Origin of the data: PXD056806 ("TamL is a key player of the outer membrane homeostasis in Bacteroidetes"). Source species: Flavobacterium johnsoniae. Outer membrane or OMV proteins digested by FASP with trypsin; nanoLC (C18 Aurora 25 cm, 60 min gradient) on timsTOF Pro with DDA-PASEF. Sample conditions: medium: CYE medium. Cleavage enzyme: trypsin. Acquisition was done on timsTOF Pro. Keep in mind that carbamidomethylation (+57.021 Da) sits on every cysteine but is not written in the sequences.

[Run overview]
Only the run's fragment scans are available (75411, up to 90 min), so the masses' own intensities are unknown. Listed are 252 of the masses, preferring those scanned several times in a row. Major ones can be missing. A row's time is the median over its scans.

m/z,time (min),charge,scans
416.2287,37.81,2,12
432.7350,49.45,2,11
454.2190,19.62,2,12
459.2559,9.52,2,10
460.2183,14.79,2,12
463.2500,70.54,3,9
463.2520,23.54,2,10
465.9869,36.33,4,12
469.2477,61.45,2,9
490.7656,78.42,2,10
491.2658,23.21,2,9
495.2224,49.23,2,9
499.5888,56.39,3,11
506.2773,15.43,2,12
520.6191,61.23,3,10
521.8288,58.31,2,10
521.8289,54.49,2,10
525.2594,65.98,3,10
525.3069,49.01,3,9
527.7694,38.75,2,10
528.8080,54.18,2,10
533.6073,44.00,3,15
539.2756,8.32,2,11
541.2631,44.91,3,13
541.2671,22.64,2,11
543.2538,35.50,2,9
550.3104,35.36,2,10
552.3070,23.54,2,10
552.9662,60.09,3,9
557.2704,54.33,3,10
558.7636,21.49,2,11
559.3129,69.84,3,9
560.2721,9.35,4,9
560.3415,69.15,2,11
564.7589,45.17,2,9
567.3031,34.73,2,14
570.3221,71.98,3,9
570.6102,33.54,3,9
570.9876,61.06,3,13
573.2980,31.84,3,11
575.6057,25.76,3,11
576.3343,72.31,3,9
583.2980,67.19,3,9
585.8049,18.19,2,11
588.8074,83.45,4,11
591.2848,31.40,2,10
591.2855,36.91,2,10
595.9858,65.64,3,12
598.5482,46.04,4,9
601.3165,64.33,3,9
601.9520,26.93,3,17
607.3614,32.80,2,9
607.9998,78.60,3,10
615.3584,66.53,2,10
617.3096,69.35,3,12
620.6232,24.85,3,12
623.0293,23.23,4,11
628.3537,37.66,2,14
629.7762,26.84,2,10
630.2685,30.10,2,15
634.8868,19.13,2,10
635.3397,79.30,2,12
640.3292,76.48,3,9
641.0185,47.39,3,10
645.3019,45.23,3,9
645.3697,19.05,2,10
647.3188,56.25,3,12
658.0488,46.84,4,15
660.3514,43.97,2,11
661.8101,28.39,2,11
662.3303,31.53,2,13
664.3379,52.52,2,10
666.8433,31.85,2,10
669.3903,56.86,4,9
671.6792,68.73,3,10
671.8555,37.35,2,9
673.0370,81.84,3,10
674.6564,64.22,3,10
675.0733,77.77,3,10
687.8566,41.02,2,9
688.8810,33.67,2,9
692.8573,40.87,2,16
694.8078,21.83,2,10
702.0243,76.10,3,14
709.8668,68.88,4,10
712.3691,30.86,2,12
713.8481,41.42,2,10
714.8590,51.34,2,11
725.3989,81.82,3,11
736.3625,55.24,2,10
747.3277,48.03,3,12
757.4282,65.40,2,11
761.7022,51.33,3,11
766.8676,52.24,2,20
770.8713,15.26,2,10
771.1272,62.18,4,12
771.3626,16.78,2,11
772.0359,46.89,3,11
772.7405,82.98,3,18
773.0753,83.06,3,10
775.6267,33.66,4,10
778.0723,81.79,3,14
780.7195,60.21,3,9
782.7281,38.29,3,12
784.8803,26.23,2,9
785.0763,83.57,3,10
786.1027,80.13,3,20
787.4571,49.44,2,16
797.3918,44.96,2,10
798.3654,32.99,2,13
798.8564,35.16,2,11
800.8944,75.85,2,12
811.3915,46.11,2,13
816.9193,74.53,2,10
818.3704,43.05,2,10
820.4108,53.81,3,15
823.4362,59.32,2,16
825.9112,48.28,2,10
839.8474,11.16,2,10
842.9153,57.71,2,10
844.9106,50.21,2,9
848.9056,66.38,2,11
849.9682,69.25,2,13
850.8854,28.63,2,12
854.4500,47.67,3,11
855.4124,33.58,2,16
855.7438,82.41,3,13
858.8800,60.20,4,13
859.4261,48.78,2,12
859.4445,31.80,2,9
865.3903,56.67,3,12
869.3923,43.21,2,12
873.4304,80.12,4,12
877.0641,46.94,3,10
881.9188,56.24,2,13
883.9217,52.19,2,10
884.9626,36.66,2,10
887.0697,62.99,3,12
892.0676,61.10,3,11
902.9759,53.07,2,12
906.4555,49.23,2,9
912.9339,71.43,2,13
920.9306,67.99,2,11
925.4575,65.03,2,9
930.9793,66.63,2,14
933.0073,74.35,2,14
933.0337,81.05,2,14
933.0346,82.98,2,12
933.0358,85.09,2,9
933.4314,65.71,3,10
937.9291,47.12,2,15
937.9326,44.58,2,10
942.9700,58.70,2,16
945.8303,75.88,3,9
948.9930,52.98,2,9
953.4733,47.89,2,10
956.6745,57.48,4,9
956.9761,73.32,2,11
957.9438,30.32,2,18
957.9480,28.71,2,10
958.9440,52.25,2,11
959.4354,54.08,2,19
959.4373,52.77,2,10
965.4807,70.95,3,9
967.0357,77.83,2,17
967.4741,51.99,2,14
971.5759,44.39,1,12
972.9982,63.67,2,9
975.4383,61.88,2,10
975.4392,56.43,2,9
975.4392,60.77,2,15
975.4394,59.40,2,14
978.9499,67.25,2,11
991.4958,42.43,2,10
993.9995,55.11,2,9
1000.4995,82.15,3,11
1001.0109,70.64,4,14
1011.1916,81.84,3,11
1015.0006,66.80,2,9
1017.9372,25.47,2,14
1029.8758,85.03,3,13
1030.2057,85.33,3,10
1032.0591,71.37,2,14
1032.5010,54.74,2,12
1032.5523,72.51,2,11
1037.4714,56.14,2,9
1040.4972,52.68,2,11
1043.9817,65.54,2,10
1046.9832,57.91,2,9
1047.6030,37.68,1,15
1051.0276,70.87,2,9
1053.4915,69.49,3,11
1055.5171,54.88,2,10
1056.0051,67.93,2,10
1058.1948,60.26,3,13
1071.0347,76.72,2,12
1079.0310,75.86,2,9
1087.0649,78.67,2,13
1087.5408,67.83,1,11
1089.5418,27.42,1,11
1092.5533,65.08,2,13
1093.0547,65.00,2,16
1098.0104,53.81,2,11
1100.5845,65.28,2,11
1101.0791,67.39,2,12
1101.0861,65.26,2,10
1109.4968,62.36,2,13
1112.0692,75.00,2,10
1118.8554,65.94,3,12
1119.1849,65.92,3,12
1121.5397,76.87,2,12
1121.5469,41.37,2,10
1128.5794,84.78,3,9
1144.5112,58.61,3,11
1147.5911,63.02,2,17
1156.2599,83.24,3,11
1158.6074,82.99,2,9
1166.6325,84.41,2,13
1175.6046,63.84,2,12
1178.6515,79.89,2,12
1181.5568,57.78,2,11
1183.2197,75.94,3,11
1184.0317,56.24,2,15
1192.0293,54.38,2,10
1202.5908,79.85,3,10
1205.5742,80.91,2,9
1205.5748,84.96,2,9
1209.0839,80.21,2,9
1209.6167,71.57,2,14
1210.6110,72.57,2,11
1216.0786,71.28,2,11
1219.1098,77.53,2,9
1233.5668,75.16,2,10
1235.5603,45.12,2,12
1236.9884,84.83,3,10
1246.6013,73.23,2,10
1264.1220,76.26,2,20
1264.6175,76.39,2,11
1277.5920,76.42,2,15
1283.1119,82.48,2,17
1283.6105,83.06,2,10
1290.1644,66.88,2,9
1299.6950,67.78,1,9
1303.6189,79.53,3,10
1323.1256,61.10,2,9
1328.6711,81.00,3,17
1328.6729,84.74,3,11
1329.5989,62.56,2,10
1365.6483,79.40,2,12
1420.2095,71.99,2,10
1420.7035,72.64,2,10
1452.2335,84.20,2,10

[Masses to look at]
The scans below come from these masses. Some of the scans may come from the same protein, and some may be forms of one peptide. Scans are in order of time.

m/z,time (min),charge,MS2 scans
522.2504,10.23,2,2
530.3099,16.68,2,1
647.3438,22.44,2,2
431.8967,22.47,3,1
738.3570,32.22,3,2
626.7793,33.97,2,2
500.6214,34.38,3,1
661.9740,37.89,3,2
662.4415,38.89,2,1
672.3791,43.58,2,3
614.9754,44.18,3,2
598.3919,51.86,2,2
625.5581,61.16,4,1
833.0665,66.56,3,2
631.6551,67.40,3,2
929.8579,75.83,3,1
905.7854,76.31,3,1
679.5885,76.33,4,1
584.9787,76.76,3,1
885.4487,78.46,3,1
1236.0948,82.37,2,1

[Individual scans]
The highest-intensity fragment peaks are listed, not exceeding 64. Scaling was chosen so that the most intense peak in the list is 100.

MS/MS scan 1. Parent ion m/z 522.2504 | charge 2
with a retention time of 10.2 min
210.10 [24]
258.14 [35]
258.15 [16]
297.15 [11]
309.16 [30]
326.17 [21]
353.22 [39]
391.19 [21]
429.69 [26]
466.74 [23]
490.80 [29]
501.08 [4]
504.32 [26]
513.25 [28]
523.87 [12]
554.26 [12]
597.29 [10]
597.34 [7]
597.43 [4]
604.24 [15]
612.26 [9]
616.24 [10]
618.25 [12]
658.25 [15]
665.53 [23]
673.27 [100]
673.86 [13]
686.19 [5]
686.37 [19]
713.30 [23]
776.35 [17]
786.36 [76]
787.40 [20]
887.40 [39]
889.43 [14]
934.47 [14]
Interpreted peaks: 258.15 = b3; 353.22 = b4-18; 513.25 = parent-18(2+); 616.24 = y5; 673.27 = y6; 786.36 = y7; 887.40 = y8
Proposed sequence: GVTIGDCGHK (confidence 0.90)
Protein: acyl-CoA oxidase (Fjoh_3394, A5FEF7)

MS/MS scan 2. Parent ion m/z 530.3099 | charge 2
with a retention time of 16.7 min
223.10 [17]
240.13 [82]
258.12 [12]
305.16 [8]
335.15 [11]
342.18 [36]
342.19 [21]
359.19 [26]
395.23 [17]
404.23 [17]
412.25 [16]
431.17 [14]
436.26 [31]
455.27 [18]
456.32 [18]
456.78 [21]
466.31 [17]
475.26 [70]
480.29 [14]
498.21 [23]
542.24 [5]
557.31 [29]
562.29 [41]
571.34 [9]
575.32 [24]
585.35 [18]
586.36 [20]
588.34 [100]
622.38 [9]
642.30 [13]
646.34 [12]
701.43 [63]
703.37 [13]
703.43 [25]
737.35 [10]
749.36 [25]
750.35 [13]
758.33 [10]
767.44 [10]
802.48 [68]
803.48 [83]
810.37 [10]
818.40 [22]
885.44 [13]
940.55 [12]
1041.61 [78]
Interpreted peaks: 240.13 = b2-18; 359.19 = b3; 404.23 = y4; 456.78 = y9-18(2+); 475.26 = y5; 588.34 = y6; 701.43 = y7; 802.48 = y8
Proposed sequence: EKTILASAAR (confidence 0.99)
Protein: acyl-CoA oxidase (Fjoh_3394, A5FEF7)

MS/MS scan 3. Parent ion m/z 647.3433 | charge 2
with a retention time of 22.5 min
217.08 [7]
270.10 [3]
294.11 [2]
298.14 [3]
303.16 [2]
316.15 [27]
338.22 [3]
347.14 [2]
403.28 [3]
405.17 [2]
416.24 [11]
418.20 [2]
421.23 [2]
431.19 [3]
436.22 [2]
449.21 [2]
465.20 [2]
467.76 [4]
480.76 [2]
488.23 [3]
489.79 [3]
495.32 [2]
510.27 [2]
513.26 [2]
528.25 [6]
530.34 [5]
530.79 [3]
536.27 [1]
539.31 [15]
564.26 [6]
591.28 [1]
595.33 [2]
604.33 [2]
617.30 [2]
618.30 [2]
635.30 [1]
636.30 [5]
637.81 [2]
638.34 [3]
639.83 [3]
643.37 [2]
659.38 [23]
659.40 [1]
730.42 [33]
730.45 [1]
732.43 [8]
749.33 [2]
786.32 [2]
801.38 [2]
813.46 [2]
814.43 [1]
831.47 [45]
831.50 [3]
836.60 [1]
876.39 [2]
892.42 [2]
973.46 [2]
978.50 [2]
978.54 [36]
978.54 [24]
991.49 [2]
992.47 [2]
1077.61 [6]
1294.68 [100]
Interpreted peaks: 217.08 = b2; 298.14 = b3-18; 316.15 = b3; 416.24 = y7(2+); 480.76 = y8-18(2+); 530.34 = y4; 530.79 = y9-17(2+); 539.31 = y9(2+); 564.26 = b5; 617.30 = b6-18; 635.30 = b6; 638.34 = parent-18(2+); 659.38 = y5; 730.42 = y6; 813.46 = y7-18; 814.43 = y7-17; 831.47 = y7; 973.46 = b9-18; 978.54 = y8; 991.49 = b9; 1077.61 = y9
Proposed sequence: SEVFTAEQVKR (confidence 0.99)
Protein: Peptidase M1 membrane alanine aminopeptidase domain-containing protein (SAMN05444388_101130, A0A1M5FVS1)

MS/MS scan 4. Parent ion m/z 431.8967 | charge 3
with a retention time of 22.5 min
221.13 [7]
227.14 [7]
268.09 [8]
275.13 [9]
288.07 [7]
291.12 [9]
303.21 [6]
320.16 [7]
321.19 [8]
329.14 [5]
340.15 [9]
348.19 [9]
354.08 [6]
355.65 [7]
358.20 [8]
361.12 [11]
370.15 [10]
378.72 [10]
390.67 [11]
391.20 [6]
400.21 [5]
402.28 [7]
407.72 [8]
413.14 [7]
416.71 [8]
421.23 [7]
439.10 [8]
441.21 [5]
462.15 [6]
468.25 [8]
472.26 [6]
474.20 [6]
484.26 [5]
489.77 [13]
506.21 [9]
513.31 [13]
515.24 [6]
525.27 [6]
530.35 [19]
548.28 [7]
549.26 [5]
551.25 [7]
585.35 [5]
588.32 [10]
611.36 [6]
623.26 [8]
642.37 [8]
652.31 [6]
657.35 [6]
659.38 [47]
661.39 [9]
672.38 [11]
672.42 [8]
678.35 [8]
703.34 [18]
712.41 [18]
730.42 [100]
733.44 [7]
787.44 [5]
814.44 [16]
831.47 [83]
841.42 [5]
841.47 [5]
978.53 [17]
Same neutral mass as scan 3, at another charge and at about the same time. Shared peaks include scan 3's y4, y5, y6, y7 and y8.
Interpreted peaks: 303.21 = y2; 320.16 = int(FTA); 321.19 = y5-18(2+); 329.14 = int(AEQ); 402.28 = y3; 407.72 = y7-17(2+); 489.77 = y8(2+); 513.31 = y4-17; 530.35 = y4; 659.38 = y5; 712.41 = y6-18; 730.42 = y6; 814.44 = y7-17; 831.47 = y7; 978.53 = y8
Proposed sequence: SEVFTAEQVKR (confidence 0.99)
Protein: Peptidase M1 membrane alanine aminopeptidase domain-containing protein (SAMN05444388_101130, A0A1M5FVS1)

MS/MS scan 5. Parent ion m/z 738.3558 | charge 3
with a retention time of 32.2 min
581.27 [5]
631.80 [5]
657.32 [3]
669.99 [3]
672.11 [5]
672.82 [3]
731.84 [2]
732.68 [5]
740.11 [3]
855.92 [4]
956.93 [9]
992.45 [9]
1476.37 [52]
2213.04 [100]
Interpreted peaks: 672.82 = b13-18(2+); 731.84 = y13(2+); 732.68 = parent-17(3+); 855.92 = y15(2+); 956.93 = y17(2+); 992.45 = y18(2+); 2213.04 = parent
Proposed sequence: TKADSFTANSHTTSNFDIQK (confidence 0.60); or other (confidence 0.40)
Protein: acyl-CoA oxidase (Fjoh_3394, A5FEF7), if the peptide is right

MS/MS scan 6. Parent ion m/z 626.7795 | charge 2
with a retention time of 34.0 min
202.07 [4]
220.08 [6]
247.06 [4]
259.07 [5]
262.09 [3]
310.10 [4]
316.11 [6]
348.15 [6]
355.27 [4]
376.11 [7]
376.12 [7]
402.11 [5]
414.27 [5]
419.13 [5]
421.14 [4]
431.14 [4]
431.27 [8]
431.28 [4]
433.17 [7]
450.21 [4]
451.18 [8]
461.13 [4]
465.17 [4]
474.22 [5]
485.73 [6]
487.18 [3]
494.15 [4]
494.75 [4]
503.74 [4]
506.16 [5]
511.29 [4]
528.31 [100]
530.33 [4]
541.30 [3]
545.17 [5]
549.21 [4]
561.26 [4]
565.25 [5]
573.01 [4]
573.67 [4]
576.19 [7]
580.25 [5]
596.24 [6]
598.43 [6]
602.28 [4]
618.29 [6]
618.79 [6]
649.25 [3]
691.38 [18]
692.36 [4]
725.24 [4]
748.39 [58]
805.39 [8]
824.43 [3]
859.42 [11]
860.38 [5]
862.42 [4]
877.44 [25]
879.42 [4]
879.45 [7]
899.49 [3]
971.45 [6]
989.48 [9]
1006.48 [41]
Interpreted peaks: 376.12 = b3; 431.27 = y4; 494.75 = y9-18(2+); 503.74 = y9(2+); 511.29 = y5-17; 528.31 = y5; 691.38 = y6; 725.24 = b6; 748.39 = y7; 859.42 = y8-18; 877.44 = y8; 1006.48 = y9
Proposed sequence: DMEEGYPGNLK (confidence 0.99)
Protein: Aldose 1-epimerase (SAMN05444388_101827, A0A1M5HE80)

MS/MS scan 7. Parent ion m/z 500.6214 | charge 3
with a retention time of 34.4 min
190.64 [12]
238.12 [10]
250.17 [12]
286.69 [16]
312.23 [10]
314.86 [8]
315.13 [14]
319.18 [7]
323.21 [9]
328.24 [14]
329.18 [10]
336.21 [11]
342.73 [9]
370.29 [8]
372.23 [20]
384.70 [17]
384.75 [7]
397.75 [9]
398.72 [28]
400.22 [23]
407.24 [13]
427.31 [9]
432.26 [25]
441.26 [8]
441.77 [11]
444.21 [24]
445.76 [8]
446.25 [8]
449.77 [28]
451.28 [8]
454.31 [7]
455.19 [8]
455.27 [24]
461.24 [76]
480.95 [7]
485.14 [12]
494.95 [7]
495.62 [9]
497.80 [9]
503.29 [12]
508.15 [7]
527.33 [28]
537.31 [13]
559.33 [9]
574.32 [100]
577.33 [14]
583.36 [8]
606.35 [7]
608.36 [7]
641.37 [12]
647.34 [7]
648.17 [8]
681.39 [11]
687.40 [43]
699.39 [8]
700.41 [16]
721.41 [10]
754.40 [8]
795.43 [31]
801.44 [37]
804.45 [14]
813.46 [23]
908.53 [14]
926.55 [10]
Interpreted peaks: 190.64 = b3-18(2+); 329.18 = y3-18; 370.29 = a3; 398.72 = b7-17(2+); 400.22 = int(ATNL); 407.24 = b7(2+); 444.21 = y4-17; 455.27 = b8-17(2+); 461.24 = y4; 494.95 = parent-17(3+); 527.33 = b4; 574.32 = y5; 577.33 = b10(2+); 687.40 = y6; 801.44 = y7; 813.46 = b7; 908.53 = b8-18; 926.55 = b8
Proposed sequence: RKLEATNLLNEAK (confidence 0.99)
Protein: DUF2892 domain-containing protein (SAMN05444388_10382, A0A1M7DX48)

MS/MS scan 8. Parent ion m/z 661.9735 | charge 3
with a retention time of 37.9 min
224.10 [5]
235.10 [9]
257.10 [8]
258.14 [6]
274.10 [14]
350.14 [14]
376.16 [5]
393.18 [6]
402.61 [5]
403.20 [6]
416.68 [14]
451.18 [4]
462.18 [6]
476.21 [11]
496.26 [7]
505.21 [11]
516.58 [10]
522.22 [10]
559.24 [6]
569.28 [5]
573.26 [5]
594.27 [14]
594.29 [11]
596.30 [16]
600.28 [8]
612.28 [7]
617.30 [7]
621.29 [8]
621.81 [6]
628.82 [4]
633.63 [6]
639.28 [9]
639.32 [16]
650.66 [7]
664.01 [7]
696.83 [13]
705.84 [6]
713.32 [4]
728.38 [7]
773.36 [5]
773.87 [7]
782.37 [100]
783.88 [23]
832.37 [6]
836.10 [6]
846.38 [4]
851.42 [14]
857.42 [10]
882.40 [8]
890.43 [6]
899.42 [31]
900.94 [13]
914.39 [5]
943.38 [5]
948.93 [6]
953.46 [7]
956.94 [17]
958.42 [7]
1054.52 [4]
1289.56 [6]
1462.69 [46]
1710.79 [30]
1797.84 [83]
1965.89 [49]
Interpreted peaks: 258.14 = y2-17; 274.10 = b3; 451.18 = int(DSFT); 522.22 = b5; 773.36 = y14-18(2+); 782.37 = y14(2+); 846.38 = b16-18(2+); 851.42 = y7; 890.43 = y16-18(2+); 899.42 = y16(2+); 956.94 = y17(2+); 1462.69 = y13; 1710.79 = y15; 1797.84 = y16
Proposed sequence: ADSFTANSHTTSNFDIQK (confidence 0.90)
Protein: acyl-CoA oxidase (Fjoh_3394, A5FEF7)

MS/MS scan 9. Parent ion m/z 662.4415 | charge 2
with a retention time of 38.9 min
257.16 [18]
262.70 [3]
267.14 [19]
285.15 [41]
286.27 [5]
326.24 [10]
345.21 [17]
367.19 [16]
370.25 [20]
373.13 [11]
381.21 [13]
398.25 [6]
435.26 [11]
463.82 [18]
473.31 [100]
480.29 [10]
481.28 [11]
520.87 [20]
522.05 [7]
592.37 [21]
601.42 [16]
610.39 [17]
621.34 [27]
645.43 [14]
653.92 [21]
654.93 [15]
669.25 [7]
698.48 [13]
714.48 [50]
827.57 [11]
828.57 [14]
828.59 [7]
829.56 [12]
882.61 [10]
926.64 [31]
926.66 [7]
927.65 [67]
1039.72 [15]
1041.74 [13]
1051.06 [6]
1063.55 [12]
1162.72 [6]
Interpreted peaks: 257.16 = a3; 267.14 = b3-18; 285.15 = b3; 326.24 = int(IIV); 370.25 = a4; 381.21 = b4-17; 398.25 = b4; 463.82 = y8(2+); 473.31 = y4; 480.29 = b5-17; 592.37 = b6-18; 610.39 = b6; 653.92 = parent-17(2+); 714.48 = y6; 827.57 = y7; 926.64 = y8; 1039.72 = y9
Proposed sequence: NGIIVIIKPTKK (confidence 0.90)
Protein: Biopolymer transporter ExbD (Fjoh_0491, A5FMP2)

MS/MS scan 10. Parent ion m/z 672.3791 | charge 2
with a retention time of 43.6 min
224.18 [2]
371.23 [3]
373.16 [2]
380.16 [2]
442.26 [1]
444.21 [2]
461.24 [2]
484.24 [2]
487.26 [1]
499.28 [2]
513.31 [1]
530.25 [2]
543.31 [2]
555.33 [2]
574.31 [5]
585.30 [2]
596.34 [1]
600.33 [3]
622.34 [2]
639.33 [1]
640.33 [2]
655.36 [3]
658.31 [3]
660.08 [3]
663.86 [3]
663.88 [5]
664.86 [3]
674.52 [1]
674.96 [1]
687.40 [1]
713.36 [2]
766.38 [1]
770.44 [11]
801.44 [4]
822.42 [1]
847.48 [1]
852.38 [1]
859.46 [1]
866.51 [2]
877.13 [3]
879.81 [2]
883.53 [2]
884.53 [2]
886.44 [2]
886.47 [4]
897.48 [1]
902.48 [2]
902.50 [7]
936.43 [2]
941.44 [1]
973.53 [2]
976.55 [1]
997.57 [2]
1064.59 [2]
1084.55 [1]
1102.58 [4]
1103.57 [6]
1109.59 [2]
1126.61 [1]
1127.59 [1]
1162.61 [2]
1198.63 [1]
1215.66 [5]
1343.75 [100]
Relative to scan 7, this peptide measures about 156.10 Da lighter. Recurring here: scan 7's y4, y5, y6 and y7. Moved by the same mass, divided by the ion's charge: scan 7's b4 to 371.23 (b3 here), b8 to 770.44 (b7 here), b10(2+) to 499.28 (b9(2+) here).
Interpreted peaks: 224.18 = b2-18; 371.23 = b3; 442.26 = b4; 444.21 = y4-17; 461.24 = y4; 499.28 = b9(2+); 543.31 = b5; 574.31 = y5; 639.33 = b6-18; 640.33 = b6-17; 663.86 = parent-17(2+); 687.40 = y6; 770.44 = b7; 801.44 = y7; 866.51 = b8-17; 883.53 = b8; 902.50 = y8; 973.53 = y9; 997.57 = b9; 1084.55 = y10-18; 1102.58 = y10; 1109.59 = b10-17; 1126.61 = b10; 1198.63 = y11-17; 1215.66 = y11; 1343.75 = parent
Proposed sequence: KLEATNLLNEAK (confidence 0.99)
Protein: DUF2892 domain-containing protein (SAMN05444388_10382, A0A1M7DX48)

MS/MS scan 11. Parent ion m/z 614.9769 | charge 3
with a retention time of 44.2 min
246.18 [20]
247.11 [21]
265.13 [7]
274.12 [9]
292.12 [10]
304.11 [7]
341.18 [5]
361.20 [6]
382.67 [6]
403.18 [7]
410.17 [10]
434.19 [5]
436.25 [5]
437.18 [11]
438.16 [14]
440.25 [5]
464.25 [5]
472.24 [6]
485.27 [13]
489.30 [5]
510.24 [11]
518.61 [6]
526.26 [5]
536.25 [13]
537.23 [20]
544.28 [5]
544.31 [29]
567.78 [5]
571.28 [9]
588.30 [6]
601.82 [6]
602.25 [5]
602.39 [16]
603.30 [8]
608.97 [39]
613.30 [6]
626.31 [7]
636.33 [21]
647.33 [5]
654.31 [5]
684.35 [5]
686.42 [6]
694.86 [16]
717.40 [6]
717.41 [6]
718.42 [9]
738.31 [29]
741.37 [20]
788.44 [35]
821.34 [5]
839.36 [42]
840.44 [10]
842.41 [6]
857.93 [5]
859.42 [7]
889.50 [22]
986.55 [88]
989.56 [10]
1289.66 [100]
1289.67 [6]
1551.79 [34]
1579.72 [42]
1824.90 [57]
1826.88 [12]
Interpreted peaks: 246.18 = y2; 274.12 = b2-18; 292.12 = b2; 361.20 = y3; 403.18 = int(VSDT); 436.25 = y8-18(2+); 437.18 = b3-18; 438.16 = b3-17; 485.27 = y9-17(2+); 489.30 = y4; 536.25 = b4-18; 537.23 = b4-17; 544.31 = y10(2+); 601.82 = y11(2+); 602.39 = y5; 608.97 = parent-18(3+); 636.33 = y12-18(2+); 694.86 = y13(2+); 717.41 = y6; 738.31 = b6-18; 788.44 = y7; 839.36 = b7-18; 857.93 = y15(2+); 889.50 = y8; 986.55 = y9; 1289.66 = y12; 1551.79 = y14; 1579.72 = b14-18
Proposed sequence: QYYVSDTPTADIKDVK (confidence 0.99)
Protein: Peptidase M1 membrane alanine aminopeptidase domain-containing protein (SAMN05444388_101130, A0A1M5FVS1)

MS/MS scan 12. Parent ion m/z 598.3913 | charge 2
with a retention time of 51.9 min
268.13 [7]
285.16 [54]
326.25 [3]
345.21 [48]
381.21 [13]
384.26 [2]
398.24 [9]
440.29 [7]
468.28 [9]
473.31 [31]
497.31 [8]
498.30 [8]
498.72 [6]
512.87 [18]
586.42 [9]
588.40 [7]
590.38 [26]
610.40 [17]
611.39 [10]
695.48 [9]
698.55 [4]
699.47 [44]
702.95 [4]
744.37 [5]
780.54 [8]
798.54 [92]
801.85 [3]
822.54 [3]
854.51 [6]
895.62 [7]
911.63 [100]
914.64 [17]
Compared with scan 9, the neutral mass is about 128.10 Da lighter. Recurring here: that scan's b3, b4 and b6. Shifted by that mass: that scan's y4 to 345.21 (y3 here), y7 to 699.47 (y6 here), y8 to 798.54 (y7 here), y9 to 911.63 (y8 here).
Interpreted peaks: 268.13 = b3-17; 285.16 = b3; 345.21 = y3; 381.21 = b4-17; 398.24 = b4; 440.29 = int(IKPT); 473.31 = y4; 497.31 = b5; 512.87 = y9(2+); 610.40 = b6; 699.47 = y6; 780.54 = y7-18; 798.54 = y7; 911.63 = y8
Proposed sequence: NGIIVIIKPTK (confidence 0.99)
Protein: Biopolymer transporter ExbD (Fjoh_0491, A5FMP2)

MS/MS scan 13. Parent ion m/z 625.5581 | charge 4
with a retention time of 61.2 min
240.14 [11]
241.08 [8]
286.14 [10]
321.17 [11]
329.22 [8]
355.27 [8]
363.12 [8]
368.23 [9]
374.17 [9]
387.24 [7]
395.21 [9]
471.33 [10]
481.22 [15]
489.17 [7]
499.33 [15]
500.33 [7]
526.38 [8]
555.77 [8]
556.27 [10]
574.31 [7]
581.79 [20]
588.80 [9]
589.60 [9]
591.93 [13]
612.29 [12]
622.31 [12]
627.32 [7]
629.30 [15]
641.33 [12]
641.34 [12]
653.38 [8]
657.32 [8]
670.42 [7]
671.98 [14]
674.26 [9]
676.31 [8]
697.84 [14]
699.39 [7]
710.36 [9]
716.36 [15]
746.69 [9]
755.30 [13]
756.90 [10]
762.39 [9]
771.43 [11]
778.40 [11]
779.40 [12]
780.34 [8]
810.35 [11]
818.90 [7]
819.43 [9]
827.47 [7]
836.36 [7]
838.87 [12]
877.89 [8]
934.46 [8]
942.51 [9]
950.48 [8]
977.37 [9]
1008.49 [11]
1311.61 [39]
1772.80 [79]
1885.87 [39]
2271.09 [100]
Interpreted peaks: 286.14 = b3; 321.17 = y6(2+); 329.22 = int(SLK); 355.27 = int(LKL); 629.30 = y17(3+); 641.34 = y6; 671.98 = y18(3+); 778.40 = y7; 877.89 = y16-18(2+); 1008.49 = y9; 1311.61 = y12; 1772.80 = y16; 1885.87 = y17; 2271.09 = y21
Proposed sequence: DIGSLKLPGCFAMTETHHGSNVK (confidence 0.90)
Protein: acyl-CoA oxidase (Fjoh_3394, A5FEF7)

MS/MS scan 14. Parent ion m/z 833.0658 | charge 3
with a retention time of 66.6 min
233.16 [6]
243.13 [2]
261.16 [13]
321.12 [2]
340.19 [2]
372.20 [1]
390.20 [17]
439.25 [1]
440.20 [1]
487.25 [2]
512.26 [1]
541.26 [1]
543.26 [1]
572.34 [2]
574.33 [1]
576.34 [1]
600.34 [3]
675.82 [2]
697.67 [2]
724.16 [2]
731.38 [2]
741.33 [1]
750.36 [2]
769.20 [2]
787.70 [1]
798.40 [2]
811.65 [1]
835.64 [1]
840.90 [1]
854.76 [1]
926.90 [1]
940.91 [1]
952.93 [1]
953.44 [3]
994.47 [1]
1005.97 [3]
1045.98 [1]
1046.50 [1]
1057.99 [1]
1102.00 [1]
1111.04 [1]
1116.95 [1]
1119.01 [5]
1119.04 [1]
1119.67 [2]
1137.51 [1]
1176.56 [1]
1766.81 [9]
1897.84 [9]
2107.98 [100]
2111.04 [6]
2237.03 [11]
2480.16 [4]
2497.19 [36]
Interpreted peaks: 261.16 = b2; 340.19 = int(LEP); 372.20 = b3-18; 390.20 = b3; 487.25 = b4; 543.26 = int(PIMSN); 572.34 = a5; 600.34 = b5; 731.38 = b6; 750.36 = b13(2+); 940.91 = y17-17(2+); 1005.97 = y18(2+); 1045.98 = y19-17(2+); 1119.01 = y20(2+); 1766.81 = y16; 1897.84 = y17; 2107.98 = y19; 2237.03 = y20; 2497.19 = parent
Proposed sequence: FLEPIMSNSETIHQFGNNAYGK (confidence 0.90)
Protein: Peptidase M1 membrane alanine aminopeptidase domain-containing protein (SAMN05444388_101130, A0A1M5FVS1)

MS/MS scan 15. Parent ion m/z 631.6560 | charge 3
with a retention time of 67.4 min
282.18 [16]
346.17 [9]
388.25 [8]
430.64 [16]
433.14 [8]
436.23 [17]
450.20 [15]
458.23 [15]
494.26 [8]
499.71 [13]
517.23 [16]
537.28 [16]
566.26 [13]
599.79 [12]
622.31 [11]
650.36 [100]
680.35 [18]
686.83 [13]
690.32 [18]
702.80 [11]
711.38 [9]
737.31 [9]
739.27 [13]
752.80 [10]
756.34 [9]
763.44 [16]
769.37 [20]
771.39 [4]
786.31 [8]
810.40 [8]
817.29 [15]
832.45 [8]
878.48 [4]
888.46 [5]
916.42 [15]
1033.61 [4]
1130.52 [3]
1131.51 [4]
Interpreted peaks: 433.14 = int(N[+0.9840]GME); 436.23 = y4; 450.20 = b8-17(2+); 537.28 = y5; 622.31 = b11(2+); 650.36 = y6; 763.44 = y7; 769.37 = y14(2+); 878.48 = y8; 916.42 = b8; 1130.52 = b10; 1131.51 = b10 13C
Proposed sequence: LKNQN[+0.9840]GMEVDIITFGGR (confidence 0.70); or LKN[+0.9840]QNGMEVDIITFGGR (confidence 0.10); or LKNQ[+0.9840]NGMEVDIITFGGR (confidence 0.05)
These differ only in where the modification sits.
Protein: Aldose 1-epimerase (SAMN05444388_101827, A0A1M5HE80)

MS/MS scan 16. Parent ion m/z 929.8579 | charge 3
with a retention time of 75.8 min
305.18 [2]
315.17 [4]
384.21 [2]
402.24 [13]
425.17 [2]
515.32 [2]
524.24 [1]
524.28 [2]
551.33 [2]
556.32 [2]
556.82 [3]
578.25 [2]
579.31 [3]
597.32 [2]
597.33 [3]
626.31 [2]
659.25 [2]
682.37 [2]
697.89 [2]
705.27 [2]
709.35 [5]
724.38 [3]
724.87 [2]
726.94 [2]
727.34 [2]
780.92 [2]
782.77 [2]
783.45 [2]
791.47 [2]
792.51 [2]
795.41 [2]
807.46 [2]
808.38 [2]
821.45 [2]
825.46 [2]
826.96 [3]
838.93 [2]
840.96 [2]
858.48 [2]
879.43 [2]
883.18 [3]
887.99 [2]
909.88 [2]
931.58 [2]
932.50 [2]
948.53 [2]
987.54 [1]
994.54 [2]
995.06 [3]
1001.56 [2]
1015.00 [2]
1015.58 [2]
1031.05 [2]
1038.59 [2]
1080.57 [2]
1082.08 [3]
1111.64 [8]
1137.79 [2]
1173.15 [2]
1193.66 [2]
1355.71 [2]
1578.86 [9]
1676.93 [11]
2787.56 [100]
Interpreted peaks: 305.18 = y3; 315.17 = int(ADK); 402.24 = y4; 515.32 = y5; 556.32 = y11(2+); 597.33 = y12-17(2+); 709.35 = b6; 724.38 = b13-17(2+); 780.92 = b14-17(2+); 783.45 = y8-17; 858.48 = y24(3+); 994.54 = b18(2+); 1080.57 = b20(2+); 1111.64 = y11; 1173.15 = y22(2+); 1193.66 = b22(2+); 1676.93 = b15; 2787.56 = parent
Proposed sequence: TILDHELTLNADKIVPVDATLIPTGK (confidence 0.90)
Protein: Aldose 1-epimerase (SAMN05444388_101827, A0A1M5HE80)

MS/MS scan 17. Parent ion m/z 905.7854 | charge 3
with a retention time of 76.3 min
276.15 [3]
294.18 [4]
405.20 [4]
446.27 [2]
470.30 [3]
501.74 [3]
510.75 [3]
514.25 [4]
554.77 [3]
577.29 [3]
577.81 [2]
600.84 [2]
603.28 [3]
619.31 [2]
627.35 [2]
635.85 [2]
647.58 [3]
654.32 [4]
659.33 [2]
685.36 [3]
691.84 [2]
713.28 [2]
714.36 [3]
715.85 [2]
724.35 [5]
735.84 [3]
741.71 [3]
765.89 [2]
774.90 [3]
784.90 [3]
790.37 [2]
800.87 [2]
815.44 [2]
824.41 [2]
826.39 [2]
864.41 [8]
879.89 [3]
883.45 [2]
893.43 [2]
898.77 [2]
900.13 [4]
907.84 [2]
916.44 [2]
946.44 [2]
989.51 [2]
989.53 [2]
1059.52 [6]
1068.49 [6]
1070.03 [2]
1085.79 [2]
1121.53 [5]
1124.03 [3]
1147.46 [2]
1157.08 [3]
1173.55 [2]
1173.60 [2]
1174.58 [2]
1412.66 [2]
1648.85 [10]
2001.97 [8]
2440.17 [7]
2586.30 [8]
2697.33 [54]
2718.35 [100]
Interpreted peaks: 276.15 = y2; 405.20 = y3; 470.30 = b4; 577.29 = y5; 627.35 = b11-17(2+); 635.85 = b11(2+); 714.36 = b6; 724.35 = y6; 765.89 = b13-18(2+); 774.90 = b13(2+); 815.44 = b14-18(2+); 989.53 = b8; 1068.49 = y9; 1070.03 = b18(2+); 2001.97 = y17; 2440.17 = b21; 2586.30 = y22
Proposed sequence: ELKVEDFKPLADYVDQTFTAEEK (confidence 0.99)
Protein: Peptidase M1 membrane alanine aminopeptidase domain-containing protein (SAMN05444388_101130, A0A1M5FVS1)

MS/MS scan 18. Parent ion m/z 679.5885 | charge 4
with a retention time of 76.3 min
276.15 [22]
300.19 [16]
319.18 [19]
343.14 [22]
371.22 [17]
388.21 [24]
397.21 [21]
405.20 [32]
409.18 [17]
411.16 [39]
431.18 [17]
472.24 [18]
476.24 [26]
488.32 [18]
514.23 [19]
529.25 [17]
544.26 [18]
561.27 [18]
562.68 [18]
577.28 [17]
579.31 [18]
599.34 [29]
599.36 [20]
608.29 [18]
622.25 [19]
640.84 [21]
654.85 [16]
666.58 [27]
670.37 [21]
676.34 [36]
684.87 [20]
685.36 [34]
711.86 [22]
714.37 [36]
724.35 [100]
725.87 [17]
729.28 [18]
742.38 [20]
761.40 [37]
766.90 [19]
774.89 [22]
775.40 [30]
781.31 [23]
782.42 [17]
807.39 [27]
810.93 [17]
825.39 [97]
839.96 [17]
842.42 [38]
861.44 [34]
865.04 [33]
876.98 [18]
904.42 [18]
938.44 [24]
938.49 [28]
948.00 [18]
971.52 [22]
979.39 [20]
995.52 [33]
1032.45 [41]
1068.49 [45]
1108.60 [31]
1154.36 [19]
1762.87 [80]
Same neutral mass as scan 17, in a different charge state and at about the same time. Shared peaks include scan 17's b6, b13(2+), y2, y3, y5, y6 and y9.
Interpreted peaks: 276.15 = y2; 371.22 = b3; 405.20 = y3; 472.24 = int(KVED); 476.24 = y4; 577.28 = y5; 599.34 = b5; 684.87 = b12-17(2+); 685.36 = b12-17(2+) 13C; 714.37 = b6; 724.35 = y6; 774.89 = b13(2+); 807.39 = y7-18; 825.39 = y7; 861.44 = b7; 971.52 = b8-18; 1068.49 = y9; 1762.87 = b15
Proposed sequence: ELKVEDFKPLADYVDQTFTAEEK (confidence 0.99)
Protein: Peptidase M1 membrane alanine aminopeptidase domain-containing protein (SAMN05444388_101130, A0A1M5FVS1)

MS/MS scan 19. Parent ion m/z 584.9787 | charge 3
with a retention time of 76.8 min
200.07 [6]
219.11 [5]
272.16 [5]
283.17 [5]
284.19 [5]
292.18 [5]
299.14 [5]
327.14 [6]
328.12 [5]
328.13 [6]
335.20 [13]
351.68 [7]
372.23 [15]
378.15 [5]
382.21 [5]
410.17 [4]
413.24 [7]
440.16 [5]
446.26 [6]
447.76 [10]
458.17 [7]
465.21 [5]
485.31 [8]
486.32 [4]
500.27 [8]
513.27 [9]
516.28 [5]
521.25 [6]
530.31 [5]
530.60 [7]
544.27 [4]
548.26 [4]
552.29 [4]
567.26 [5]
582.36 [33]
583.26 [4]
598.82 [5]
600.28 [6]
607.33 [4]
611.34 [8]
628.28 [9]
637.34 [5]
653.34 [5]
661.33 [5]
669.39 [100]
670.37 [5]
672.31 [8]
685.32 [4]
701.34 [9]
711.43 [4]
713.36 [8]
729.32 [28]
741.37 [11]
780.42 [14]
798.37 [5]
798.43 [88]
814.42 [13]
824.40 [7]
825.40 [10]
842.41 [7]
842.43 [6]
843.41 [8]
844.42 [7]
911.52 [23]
Interpreted peaks: 283.17 = y6-17(2+); 327.14 = int(YY); 335.20 = y7(2+); 372.23 = y4; 465.21 = int(YMGL); 485.31 = y5; 582.36 = y6; 669.39 = y7; 672.31 = b5; 729.32 = b6; 780.42 = y8-18; 798.43 = y8; 814.42 = a7; 824.40 = b7-18; 842.41 = b7; 843.41 = b7 13C; 911.52 = y9
Proposed sequence: LTYYMGLLESPIAGPK (confidence 0.99)
Protein: Biopolymer transporter ExbD (Fjoh_0491, A5FMP2)

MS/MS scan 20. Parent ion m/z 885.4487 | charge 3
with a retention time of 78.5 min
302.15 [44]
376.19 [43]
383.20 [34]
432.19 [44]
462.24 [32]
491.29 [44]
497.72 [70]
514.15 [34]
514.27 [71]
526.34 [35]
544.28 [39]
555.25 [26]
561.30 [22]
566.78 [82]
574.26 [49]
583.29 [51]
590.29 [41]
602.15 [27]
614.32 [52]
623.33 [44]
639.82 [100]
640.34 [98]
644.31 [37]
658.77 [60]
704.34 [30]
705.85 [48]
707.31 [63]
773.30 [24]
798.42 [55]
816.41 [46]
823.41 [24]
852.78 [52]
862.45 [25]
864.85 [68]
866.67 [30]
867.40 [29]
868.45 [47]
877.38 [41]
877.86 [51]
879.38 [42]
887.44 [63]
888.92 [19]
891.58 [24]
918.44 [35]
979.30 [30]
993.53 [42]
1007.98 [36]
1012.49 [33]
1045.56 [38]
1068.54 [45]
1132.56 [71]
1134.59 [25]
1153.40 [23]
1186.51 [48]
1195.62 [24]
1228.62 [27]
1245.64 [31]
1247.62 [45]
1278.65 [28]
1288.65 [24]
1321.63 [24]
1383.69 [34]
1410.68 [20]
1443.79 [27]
Interpreted peaks: 514.27 = y9-18(2+); 566.78 = y10(2+); 590.29 = b5; 614.32 = y11-18(2+); 623.33 = y11(2+); 704.34 = b6; 798.42 = y7-18; 816.41 = y7; 867.40 = b7; 1132.56 = y10; 1228.62 = y11-17; 1245.64 = y11; 1278.65 = b11
Proposed sequence: QQGYLNYLQGIMLSQTNINQAEK (confidence 0.90)
Protein: DUF2892 domain-containing protein (SAMN05444388_10382, A0A1M7DX48)

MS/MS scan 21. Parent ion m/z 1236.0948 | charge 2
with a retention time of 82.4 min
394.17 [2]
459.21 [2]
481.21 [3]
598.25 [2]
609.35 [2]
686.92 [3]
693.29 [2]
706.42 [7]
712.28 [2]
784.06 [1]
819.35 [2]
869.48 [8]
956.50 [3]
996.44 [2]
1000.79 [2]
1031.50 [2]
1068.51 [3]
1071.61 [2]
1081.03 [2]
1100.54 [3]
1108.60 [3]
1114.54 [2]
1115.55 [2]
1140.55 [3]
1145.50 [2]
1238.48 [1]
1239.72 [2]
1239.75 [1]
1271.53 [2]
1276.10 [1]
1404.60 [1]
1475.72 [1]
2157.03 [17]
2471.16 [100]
Interpreted peaks: 394.17 = b4-18; 481.21 = b5-18; 609.35 = y5; 693.29 = b7-18; 706.42 = y6; 869.48 = y7; 956.50 = y8; 1114.54 = y20(2+); 1271.53 = b12; 2157.03 = y19; 2471.16 = parent
Proposed sequence: ENAPSPDAMVMQMISYPYTVVK (confidence 0.90)
Protein: PrcB C-terminal (SAMN05444388_10249, A0A1M6XRW0)

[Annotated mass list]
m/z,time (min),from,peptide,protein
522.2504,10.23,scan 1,GVTIGDCGHK,acyl-CoA oxidase (A5FEF7)
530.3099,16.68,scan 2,EKTILASAAR,acyl-CoA oxidase (A5FEF7)
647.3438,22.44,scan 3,SEVFTAEQVKR,Peptidase M1 membrane alanine aminopeptidase domain-containing protein (A0A1M5FVS1)
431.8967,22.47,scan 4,SEVFTAEQVKR,Peptidase M1 membrane alanine aminopeptidase domain-containing protein (A0A1M5FVS1)
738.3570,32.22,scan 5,TKADSFTANSHTTSNFDIQK (uncertain),"acyl-CoA oxidase (A5FEF7), if the peptide is right"
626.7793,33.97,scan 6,DMEEGYPGNLK,Aldose 1-epimerase (A0A1M5HE80)
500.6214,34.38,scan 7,RKLEATNLLNEAK,DUF2892 domain-containing protein (A0A1M7DX48)
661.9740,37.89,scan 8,ADSFTANSHTTSNFDIQK,acyl-CoA oxidase (A5FEF7)
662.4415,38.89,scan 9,NGIIVIIKPTKK,Biopolymer transporter ExbD (A5FMP2)
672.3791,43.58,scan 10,KLEATNLLNEAK,DUF2892 domain-containing protein (A0A1M7DX48)
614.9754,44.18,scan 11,QYYVSDTPTADIKDVK,Peptidase M1 membrane alanine aminopeptidase domain-containing protein (A0A1M5FVS1)
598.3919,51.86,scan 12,NGIIVIIKPTK,Biopolymer transporter ExbD (A5FMP2)
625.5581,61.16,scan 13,DIGSLKLPGCFAMTETHHGSNVK,acyl-CoA oxidase (A5FEF7)
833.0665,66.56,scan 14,FLEPIMSNSETIHQFGNNAYGK,Peptidase M1 membrane alanine aminopeptidase domain-containing protein (A0A1M5FVS1)
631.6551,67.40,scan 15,LKNQN[+0.9840]GMEVDIITFGGR (site uncertain),Aldose 1-epimerase (A0A1M5HE80)
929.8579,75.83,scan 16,TILDHELTLNADKIVPVDATLIPTGK,Aldose 1-epimerase (A0A1M5HE80)
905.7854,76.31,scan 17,ELKVEDFKPLADYVDQTFTAEEK,Peptidase M1 membrane alanine aminopeptidase domain-containing protein (A0A1M5FVS1)
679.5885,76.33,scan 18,ELKVEDFKPLADYVDQTFTAEEK,Peptidase M1 membrane alanine aminopeptidase domain-containing protein (A0A1M5FVS1)
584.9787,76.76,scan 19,LTYYMGLLESPIAGPK,Biopolymer transporter ExbD (A5FMP2)
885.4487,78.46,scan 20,QQGYLNYLQGIMLSQTNINQAEK,DUF2892 domain-containing protein (A0A1M7DX48)
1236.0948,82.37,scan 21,ENAPSPDAMVMQMISYPYTVVK,PrcB C-terminal (A0A1M6XRW0)

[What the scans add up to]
- Scans 1, 2, 8 and 13: 4 peptides of acyl-CoA oxidase (Fjoh_3394, A5FEF7). These scans cover residues 126-143, 257-279, 350-359 and 620-629 of its 752 residues. Scan 5 may belong here too.
- Scans 3, 4, 11, 14, 17 and 18: 4 peptides of Peptidase M1 membrane alanine aminopeptidase domain-containing protein (SAMN05444388_101130, A0A1M5FVS1). These scans cover residues 269-279, 489-510, 584-599 and 630-652 of its 745 residues.
- Scans 6, 15 and 16: 3 peptides of Aldose 1-epimerase (SAMN05444388_101827, A0A1M5HE80). These scans cover residues 61-77, 177-187 and 231-256 of its 392 residues.
- Scans 7, 10 and 20: 3 peptides of DUF2892 domain-containing protein (SAMN05444388_10382, A0A1M7DX48). These scans cover residues 83-105 and 137-149 of its 171 residues.
- Scans 9, 12 and 19: 3 peptides of Biopolymer transporter ExbD (Fjoh_0491, A5FMP2). These scans cover residues 88-103 and 135-146 of its 184 residues.